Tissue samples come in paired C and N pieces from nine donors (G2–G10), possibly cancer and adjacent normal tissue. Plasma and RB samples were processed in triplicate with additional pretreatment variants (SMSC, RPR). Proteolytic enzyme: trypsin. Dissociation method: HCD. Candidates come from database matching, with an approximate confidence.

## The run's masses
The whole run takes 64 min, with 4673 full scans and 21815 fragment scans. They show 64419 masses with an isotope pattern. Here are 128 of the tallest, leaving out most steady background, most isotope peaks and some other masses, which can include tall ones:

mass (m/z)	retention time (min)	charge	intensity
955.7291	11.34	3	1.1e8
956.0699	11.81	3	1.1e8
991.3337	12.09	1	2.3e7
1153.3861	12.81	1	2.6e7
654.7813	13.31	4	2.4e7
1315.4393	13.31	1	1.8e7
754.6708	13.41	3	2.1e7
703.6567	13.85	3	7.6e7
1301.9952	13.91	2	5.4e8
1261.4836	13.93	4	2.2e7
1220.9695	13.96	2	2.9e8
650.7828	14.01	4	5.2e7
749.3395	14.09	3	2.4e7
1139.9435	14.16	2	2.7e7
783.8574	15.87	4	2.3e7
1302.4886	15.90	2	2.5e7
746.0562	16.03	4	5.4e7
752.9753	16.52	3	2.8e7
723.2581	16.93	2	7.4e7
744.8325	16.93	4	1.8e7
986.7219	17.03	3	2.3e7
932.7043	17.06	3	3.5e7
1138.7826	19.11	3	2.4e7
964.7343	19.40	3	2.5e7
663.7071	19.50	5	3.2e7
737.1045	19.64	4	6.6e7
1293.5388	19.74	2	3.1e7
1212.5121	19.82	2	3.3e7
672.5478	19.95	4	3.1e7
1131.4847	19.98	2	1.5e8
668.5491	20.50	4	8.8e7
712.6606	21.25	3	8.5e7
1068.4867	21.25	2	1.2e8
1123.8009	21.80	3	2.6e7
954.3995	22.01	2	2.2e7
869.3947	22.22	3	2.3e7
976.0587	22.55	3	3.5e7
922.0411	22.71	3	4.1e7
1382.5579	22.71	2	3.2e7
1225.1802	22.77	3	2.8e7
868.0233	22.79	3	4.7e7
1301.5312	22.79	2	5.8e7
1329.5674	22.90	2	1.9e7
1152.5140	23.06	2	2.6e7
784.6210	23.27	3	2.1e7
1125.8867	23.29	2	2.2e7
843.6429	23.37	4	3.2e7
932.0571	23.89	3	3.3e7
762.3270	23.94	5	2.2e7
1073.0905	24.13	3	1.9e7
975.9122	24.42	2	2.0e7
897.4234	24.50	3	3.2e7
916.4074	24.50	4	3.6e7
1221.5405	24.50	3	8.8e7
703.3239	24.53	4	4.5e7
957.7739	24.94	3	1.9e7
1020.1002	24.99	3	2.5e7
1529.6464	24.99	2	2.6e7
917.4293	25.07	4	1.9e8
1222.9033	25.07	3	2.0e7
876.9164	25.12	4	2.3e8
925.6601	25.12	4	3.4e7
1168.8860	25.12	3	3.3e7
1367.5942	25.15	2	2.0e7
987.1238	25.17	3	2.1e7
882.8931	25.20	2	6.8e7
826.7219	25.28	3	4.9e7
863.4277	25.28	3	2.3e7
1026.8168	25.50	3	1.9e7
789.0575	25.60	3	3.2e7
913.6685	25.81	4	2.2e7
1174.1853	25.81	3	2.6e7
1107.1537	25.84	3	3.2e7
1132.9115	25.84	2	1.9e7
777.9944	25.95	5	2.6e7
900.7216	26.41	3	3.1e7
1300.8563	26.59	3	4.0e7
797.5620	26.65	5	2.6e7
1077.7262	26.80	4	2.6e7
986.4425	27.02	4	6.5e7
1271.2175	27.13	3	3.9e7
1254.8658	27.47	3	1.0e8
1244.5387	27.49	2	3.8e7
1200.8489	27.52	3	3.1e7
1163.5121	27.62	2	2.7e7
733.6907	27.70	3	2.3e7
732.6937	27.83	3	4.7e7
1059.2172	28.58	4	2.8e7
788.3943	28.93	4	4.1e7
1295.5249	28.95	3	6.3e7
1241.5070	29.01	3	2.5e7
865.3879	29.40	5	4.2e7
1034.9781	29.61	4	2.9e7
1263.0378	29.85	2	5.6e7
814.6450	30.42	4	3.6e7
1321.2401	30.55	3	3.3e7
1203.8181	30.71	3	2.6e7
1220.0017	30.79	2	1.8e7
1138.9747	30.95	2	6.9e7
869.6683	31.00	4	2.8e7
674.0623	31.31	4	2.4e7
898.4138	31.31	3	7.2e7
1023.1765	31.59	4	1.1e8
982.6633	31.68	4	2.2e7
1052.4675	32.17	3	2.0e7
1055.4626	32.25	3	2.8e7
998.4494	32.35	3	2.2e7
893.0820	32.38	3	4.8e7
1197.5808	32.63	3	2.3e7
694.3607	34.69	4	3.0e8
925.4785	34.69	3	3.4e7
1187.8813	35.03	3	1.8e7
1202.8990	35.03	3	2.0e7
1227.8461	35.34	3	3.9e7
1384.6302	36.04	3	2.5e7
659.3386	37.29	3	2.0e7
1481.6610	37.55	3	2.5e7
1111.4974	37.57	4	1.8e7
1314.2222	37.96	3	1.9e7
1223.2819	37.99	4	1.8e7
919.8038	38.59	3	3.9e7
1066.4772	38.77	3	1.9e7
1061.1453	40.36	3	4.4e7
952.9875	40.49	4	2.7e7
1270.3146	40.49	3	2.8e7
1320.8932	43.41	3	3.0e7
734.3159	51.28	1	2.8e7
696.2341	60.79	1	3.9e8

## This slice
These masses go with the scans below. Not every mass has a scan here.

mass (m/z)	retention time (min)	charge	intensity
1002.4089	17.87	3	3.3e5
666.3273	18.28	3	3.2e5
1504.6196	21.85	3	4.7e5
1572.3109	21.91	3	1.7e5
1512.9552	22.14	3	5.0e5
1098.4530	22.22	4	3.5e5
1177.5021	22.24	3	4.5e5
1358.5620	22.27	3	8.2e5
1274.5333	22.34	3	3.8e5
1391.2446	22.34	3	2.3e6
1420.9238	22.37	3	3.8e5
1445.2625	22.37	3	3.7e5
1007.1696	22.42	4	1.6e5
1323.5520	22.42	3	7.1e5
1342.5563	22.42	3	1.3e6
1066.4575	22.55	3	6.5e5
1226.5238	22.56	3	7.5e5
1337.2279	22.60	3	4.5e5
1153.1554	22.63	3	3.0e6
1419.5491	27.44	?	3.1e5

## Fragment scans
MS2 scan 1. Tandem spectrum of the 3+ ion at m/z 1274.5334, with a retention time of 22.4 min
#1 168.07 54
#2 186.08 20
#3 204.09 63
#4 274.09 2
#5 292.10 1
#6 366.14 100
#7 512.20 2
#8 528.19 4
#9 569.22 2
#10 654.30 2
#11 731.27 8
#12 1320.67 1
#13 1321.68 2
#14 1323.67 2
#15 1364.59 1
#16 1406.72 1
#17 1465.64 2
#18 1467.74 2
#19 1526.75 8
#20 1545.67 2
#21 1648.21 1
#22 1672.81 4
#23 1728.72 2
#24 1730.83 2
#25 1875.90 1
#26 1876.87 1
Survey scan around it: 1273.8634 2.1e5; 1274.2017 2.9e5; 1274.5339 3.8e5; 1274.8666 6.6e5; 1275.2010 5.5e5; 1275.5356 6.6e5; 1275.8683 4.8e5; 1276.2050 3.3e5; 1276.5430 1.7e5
Peak assignments: no assignments
Peptide call: no confident match

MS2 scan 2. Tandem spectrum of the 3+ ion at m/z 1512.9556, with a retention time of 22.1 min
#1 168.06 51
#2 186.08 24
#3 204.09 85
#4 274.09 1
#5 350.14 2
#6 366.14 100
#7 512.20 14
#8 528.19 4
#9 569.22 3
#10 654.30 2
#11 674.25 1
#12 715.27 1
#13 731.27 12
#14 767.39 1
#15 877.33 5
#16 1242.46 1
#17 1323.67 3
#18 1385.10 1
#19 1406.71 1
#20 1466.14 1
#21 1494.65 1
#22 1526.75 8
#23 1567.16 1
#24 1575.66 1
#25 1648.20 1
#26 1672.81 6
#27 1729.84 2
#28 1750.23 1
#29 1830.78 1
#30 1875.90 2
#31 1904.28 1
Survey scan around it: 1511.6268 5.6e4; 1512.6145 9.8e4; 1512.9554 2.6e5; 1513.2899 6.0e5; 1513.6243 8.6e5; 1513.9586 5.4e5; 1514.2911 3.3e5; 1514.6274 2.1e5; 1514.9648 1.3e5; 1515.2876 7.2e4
Peak assignments: 654.30 is y5, 767.39 is y6, 168.06 is HexNAc-2H2O, 186.08 is HexNAc-H2O, 204.09 is HexNAc, 274.09 is NeuAc-H2O, 366.14 is HexHexNAc, 512.20 is HexHexNAcFuc, 528.19 is Hex2HexNAc, 1323.67 is Y0, 1526.75 is Y1, 1672.81 is Y1+Fuc, 1729.84 is Y2, 1875.90 is Y2+Fuc
Peptide call: IVNETLYENTK, glycosylated (about 3211 Da of glycan, composition uncertain), taking the precursor as the M+2 isotope peak
Conf.: 0.90

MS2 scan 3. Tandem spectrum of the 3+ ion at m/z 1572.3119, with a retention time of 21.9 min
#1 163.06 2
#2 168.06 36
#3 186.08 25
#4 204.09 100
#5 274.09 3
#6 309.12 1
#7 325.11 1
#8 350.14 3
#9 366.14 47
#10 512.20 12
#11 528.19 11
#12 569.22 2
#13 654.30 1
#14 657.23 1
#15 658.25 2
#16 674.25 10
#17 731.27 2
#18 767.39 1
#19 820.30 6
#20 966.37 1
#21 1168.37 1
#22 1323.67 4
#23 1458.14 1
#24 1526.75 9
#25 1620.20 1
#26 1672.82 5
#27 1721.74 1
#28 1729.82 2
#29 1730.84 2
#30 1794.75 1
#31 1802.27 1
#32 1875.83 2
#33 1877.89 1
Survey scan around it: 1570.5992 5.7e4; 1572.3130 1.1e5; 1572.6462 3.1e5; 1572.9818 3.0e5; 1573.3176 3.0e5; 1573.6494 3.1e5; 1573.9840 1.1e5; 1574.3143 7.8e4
Peak assignments: 654.30 is y5, 767.39 is y6, 168.06 is HexNAc-2H2O, 186.08 is HexNAc-H2O, 204.09 is HexNAc, 274.09 is NeuAc-H2O, 366.14 is HexHexNAc, 512.20 is HexHexNAcFuc, 528.19 is Hex2HexNAc, 657.23 is HexHexNAcNeuAc, 1323.67 is Y0, 1526.75 is Y1, 1672.82 is Y1+Fuc, 1729.82 is Y2, 1730.84 is Y2 isotope
Peptide call: IVNETLYENTK with an N-glycan of about 3389 Da, composition not settled, taking the precursor as the M+2 isotope peak
Conf.: 0.90

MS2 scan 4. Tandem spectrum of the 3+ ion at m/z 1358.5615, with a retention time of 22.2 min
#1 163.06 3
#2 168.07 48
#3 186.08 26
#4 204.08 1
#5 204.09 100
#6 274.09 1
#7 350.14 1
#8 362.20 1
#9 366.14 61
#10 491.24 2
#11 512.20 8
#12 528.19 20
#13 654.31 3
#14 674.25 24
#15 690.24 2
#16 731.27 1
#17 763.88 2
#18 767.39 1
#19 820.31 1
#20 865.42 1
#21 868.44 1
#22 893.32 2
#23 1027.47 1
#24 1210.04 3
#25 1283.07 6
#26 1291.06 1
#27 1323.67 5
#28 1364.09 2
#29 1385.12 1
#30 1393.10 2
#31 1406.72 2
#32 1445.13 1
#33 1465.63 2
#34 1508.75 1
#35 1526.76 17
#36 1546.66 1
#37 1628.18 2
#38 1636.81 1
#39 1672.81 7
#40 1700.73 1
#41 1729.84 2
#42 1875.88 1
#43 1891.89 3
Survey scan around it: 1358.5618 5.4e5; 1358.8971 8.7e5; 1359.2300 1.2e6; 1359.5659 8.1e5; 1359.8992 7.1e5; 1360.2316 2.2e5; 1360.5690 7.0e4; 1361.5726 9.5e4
Peak assignments: 362.20 is y3, 491.24 is y4, 654.31 is y5, 767.39 is y6, 868.44 is y7, 168.07 is HexNAc-2H2O, 186.08 is HexNAc-H2O, 204.09 is HexNAc, 366.14 is HexHexNAc, 512.20 is HexHexNAcFuc, 528.19 is Hex2HexNAc, 763.88 is Y1 2+, 865.42 is Y2 2+, 1027.47 is Y4 2+, 1323.67 is Y0, 1526.76 is Y1, 1672.81 is Y1+Fuc, 1729.84 is Y2, 1875.88 is Y2+Fuc, 1891.89 is Y3
Peptide call: IVNETLYENTK, glycosylated (about 2750 Da of glycan, composition uncertain)
Conf.: 0.90

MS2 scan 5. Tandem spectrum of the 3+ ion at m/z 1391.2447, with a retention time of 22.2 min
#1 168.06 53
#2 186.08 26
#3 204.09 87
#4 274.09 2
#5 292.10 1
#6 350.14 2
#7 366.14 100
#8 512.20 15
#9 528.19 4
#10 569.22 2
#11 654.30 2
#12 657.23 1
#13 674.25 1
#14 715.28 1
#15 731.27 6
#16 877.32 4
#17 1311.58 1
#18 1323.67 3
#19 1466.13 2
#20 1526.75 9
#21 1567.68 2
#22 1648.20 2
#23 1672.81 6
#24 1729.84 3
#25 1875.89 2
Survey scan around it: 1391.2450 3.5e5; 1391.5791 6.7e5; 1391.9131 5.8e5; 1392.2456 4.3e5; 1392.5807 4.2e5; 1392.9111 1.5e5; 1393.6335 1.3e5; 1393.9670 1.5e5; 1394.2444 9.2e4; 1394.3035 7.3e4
Peak assignments: no assignments
Peptide call: unidentified

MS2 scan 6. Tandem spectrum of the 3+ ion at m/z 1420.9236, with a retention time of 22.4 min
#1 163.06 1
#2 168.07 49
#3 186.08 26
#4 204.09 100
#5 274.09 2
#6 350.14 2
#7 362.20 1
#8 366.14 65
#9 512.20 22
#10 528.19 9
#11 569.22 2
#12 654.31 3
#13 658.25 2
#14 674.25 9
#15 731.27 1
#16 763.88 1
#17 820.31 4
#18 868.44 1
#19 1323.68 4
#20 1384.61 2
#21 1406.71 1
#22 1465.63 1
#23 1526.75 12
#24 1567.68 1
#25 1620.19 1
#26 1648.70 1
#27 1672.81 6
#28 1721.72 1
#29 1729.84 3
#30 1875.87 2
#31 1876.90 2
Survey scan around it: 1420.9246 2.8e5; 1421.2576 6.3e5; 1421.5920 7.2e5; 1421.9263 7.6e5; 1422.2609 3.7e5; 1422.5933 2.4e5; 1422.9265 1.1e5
Peak assignments: 362.20 is y3, 654.31 is y5, 868.44 is y7, 168.07 is HexNAc-2H2O, 186.08 is HexNAc-H2O, 204.09 is HexNAc, 274.09 is NeuAc-H2O, 366.14 is HexHexNAc, 512.20 is HexHexNAcFuc, 528.19 is Hex2HexNAc, 763.88 is Y1 2+, 1323.68 is Y0, 1526.75 is Y1, 1672.81 is Y1+Fuc, 1729.84 is Y2, 1875.87 is Y2+Fuc
Peptide call: IVNETLYENTK, glycosylated (about 2936 Da of glycan, composition uncertain), taking the precursor as the M+1 isotope peak
Conf.: 0.90

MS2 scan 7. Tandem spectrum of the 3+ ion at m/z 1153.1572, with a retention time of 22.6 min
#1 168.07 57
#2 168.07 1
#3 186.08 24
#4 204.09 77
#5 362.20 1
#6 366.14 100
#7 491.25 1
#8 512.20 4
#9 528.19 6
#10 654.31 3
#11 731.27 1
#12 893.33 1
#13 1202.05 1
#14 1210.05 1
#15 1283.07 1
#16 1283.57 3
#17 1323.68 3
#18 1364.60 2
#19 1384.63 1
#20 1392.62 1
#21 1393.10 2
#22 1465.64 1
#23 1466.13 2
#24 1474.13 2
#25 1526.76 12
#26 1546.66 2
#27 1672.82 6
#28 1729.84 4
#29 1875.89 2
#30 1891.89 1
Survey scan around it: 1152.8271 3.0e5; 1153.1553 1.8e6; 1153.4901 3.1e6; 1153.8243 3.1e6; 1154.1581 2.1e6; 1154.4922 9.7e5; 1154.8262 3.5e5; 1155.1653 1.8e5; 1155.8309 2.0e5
Peak assignments: 362.20 is y3, 491.25 is y4, 654.31 is y5, 168.07 is HexNAc-2H2O, 186.08 is HexNAc-H2O, 204.09 is HexNAc, 366.14 is HexHexNAc, 512.20 is HexHexNAcFuc, 528.19 is Hex2HexNAc, 1323.68 is Y0, 1526.76 is Y1, 1672.82 is Y1+Fuc, 1729.84 is Y2, 1875.89 is Y2+Fuc, 1891.89 is Y3
Peptide call: IVN[Glycan:HexNAc5Hex6Fuc1]ETLYENTK
Conf.: 0.90

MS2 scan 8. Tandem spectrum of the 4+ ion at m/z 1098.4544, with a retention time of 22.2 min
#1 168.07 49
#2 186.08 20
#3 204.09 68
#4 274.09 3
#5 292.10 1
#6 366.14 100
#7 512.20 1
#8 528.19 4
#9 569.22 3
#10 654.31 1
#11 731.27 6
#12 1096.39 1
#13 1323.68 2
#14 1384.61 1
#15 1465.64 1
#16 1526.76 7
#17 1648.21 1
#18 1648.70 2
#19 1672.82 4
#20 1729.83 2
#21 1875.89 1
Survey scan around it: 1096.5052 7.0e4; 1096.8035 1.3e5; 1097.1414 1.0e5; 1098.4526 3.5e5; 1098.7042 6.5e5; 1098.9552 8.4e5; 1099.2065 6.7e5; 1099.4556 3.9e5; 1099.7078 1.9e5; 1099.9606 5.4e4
Peak assignments: no assignments
Peptide call: none found

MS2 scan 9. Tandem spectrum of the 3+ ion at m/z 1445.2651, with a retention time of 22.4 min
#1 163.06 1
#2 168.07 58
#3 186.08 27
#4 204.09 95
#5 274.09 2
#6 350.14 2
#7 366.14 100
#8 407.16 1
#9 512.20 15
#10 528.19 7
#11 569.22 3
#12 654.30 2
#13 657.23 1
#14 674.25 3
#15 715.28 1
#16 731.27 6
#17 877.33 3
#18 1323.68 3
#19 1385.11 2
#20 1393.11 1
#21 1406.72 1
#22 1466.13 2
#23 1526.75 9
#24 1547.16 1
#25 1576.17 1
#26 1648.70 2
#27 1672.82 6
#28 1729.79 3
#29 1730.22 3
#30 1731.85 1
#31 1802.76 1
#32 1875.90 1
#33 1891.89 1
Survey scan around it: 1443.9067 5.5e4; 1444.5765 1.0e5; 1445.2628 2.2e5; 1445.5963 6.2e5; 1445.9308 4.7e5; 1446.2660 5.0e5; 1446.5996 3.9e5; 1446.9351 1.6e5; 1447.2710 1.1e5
Peak assignments: no assignments
Peptide call: unidentified

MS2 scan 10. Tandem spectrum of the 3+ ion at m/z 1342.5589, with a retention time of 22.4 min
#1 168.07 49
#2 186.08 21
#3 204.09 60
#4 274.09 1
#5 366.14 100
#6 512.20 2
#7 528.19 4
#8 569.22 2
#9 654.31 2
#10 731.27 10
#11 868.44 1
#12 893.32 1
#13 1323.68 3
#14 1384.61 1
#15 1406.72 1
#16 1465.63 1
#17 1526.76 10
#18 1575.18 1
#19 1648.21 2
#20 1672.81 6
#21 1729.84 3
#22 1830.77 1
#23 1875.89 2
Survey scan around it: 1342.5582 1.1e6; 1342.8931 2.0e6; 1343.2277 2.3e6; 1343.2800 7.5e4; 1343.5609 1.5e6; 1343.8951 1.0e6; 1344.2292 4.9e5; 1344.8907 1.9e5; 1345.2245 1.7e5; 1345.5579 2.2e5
Peak assignments: 654.31 is y5, 868.44 is y7, 168.07 is HexNAc-2H2O, 186.08 is HexNAc-H2O, 204.09 is HexNAc, 366.14 is HexHexNAc, 512.20 is HexHexNAcFuc, 528.19 is Hex2HexNAc, 1323.68 is Y0, 1526.76 is Y1, 1672.81 is Y1+Fuc, 1729.84 is Y2, 1875.89 is Y2+Fuc
Peptide call: IVN[Glycan:HexNAc7Hex7Fuc1]ETLYENTK
Conf.: 0.90

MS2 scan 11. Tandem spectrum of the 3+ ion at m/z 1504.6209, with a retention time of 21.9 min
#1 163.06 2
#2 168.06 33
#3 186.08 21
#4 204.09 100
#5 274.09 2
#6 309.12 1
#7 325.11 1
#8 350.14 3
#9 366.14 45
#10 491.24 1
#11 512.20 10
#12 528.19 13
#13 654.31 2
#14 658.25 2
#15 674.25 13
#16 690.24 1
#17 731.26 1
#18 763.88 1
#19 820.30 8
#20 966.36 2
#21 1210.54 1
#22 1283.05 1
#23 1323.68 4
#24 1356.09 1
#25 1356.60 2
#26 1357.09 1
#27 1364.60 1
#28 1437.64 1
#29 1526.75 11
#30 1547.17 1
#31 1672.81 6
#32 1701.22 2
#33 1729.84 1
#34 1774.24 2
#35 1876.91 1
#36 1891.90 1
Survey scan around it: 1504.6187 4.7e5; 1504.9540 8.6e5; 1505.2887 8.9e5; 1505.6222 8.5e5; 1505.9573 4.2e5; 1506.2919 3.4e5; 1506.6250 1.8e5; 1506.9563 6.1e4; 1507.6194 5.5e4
Peak assignments: 491.24 is y4, 654.31 is y5, 168.06 is HexNAc-2H2O, 186.08 is HexNAc-H2O, 204.09 is HexNAc, 366.14 is HexHexNAc, 512.20 is HexHexNAcFuc, 528.19 is Hex2HexNAc, 763.88 is Y1 2+, 1323.68 is Y0, 1526.75 is Y1, 1672.81 is Y1+Fuc, 1729.84 is Y2, 1891.90 is Y3
Peptide call: IVN[Glycan:HexNAc7Hex10Fuc1]ETLYENTK
Conf.: 0.90

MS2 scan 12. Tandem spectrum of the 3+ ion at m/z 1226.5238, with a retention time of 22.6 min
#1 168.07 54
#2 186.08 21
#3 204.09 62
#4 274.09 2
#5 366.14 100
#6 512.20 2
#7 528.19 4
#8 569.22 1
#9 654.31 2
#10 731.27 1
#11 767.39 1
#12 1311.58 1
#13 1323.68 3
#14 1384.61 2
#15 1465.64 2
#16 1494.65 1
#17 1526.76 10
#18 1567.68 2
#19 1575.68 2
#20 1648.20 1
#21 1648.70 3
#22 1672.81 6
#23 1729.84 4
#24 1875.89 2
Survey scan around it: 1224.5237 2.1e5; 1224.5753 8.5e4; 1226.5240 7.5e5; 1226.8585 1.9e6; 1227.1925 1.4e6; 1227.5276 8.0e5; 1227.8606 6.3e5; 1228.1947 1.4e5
Peak assignments: 654.31 is y5, 767.39 is y6, 168.07 is HexNAc-2H2O, 186.08 is HexNAc-H2O, 204.09 is HexNAc, 366.14 is HexHexNAc, 528.19 is Hex2HexNAc, 1323.68 is Y0, 1526.76 is Y1, 1729.84 is Y2
Peptide call: IVNETLYENTK carrying about 2353 Da of N-glycan of unsettled composition, taking the precursor as the M+1 isotope peak
Conf.: 0.90

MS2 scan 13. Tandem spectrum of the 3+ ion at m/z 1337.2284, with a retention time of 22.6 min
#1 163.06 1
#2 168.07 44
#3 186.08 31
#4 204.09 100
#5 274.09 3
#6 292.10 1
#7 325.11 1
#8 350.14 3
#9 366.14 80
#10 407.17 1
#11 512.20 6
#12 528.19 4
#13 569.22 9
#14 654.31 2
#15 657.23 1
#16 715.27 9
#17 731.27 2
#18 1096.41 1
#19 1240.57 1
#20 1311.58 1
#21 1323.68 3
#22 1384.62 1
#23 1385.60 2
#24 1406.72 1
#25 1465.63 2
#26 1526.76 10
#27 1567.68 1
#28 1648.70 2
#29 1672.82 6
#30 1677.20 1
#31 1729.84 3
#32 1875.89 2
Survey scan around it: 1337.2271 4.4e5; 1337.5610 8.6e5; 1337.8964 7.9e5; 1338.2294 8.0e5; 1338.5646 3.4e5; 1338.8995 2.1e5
Peak assignments: no assignments
Peptide call: unidentified

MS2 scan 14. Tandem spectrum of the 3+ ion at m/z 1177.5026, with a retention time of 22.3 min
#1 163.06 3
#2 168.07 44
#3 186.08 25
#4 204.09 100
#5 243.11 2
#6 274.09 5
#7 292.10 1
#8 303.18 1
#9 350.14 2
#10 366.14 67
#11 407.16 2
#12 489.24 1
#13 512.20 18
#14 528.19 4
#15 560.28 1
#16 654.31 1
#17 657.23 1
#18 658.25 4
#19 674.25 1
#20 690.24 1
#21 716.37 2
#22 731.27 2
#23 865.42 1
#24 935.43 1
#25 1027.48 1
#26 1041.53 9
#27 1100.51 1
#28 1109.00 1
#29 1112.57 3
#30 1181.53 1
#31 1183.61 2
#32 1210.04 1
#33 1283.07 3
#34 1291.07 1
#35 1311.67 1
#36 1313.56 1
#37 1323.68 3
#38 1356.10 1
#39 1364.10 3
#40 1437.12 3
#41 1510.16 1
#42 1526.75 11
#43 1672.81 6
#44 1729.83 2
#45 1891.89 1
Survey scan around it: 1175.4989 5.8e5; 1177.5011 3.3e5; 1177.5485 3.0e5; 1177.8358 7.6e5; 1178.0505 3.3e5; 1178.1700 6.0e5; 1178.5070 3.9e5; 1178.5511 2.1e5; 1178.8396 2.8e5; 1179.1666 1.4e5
Peak assignments: no assignments
Peptide call: no confident match

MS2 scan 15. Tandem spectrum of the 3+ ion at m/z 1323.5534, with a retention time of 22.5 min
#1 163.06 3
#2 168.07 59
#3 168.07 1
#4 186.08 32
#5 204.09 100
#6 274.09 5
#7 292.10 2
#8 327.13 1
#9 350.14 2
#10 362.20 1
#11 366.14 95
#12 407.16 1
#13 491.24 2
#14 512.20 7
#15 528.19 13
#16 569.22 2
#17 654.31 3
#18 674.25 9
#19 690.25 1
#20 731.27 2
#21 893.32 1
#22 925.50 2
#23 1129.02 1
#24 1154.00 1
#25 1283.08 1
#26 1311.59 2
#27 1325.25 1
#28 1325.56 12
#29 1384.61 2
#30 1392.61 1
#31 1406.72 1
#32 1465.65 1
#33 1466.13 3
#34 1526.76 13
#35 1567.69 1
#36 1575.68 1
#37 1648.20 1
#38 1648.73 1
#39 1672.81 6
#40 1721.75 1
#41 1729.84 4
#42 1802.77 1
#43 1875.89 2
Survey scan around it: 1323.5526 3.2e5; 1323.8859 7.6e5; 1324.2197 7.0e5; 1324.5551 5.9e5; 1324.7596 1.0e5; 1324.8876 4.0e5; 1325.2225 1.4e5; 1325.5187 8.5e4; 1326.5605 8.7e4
Peak assignments: 362.20 is y3, 491.24 is y4, 654.31 is y5, 168.07 is HexNAc-2H2O, 186.08 is HexNAc-H2O, 204.09 is HexNAc, 366.14 is HexHexNAc, 512.20 is HexHexNAcFuc, 528.19 is Hex2HexNAc, 1526.76 is Y1, 1672.81 is Y1+Fuc, 1729.84 is Y2, 1875.89 is Y2+Fuc
Peptide call: IVNETLYENTK plus an N-glycan near 2645 Da; its composition is open
Conf.: 0.90

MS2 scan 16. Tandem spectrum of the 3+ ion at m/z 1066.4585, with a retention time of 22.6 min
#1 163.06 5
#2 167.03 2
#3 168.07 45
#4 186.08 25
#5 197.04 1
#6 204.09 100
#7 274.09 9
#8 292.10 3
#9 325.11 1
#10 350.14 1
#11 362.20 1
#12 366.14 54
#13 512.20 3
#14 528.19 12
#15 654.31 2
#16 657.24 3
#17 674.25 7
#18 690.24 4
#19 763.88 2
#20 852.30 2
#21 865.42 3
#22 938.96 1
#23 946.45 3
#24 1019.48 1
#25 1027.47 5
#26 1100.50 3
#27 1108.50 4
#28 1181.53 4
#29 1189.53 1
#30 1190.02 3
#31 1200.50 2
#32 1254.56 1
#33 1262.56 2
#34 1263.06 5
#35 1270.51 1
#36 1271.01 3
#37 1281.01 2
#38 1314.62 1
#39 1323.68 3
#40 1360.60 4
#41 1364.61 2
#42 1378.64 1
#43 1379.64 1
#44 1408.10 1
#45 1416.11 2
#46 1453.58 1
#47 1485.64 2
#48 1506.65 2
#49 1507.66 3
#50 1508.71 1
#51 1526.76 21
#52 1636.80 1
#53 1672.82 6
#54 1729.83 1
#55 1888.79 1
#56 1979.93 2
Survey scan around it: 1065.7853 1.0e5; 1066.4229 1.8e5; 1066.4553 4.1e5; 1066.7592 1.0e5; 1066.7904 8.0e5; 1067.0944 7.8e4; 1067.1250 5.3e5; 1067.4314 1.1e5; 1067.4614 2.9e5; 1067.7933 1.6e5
Peak assignments: 362.20 is y3, 654.31 is y5, 168.07 is HexNAc-2H2O, 186.08 is HexNAc-H2O, 204.09 is HexNAc, 366.14 is HexHexNAc, 512.20 is HexHexNAcFuc, 528.19 is Hex2HexNAc, 763.88 is Y1 2+, 865.42 is Y2 2+, 946.45 is Y3 2+, 1027.47 is Y4 2+, 1108.50 is Y5 2+, 1323.68 is Y0, 1526.76 is Y1, 1672.82 is Y1+Fuc, 1729.83 is Y2
Peptide call: IVNETLYENTK with an N-glycan of about 1874 Da, composition not settled
Conf.: 0.90

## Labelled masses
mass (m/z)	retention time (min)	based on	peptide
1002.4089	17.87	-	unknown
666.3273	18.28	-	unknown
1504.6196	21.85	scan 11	IVN[Glycan:HexNAc7Hex10Fuc1]ETLYENTK
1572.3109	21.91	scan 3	IVNETLYENTK plus an N-glycan near 3389 Da; its composition is open, taking the precursor as the M+2 isotope peak
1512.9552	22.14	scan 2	IVNETLYENTK carrying about 3211 Da of N-glycan of unsettled composition, taking the precursor as the M+2 isotope peak
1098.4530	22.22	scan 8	unknown
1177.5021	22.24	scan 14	unknown
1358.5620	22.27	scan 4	IVNETLYENTK with an N-glycan of about 2750 Da, composition not settled
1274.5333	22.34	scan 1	unknown
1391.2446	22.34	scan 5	unknown
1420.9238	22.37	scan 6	IVNETLYENTK with an N-glycan of about 2936 Da, composition not settled, taking the precursor as the M+1 isotope peak
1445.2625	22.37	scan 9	unknown
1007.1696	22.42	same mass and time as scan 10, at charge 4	IVN[Glycan:HexNAc7Hex7Fuc1]ETLYENTK
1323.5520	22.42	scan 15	IVNETLYENTK plus an N-glycan near 2645 Da; its composition is open
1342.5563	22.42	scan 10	IVN[Glycan:HexNAc7Hex7Fuc1]ETLYENTK
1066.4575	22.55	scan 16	IVNETLYENTK carrying about 1874 Da of N-glycan of unsettled composition
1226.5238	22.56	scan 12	IVNETLYENTK, glycosylated (about 2353 Da of glycan, composition uncertain), taking the precursor as the M+1 isotope peak
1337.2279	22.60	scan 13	unknown
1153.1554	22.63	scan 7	IVN[Glycan:HexNAc5Hex6Fuc1]ETLYENTK
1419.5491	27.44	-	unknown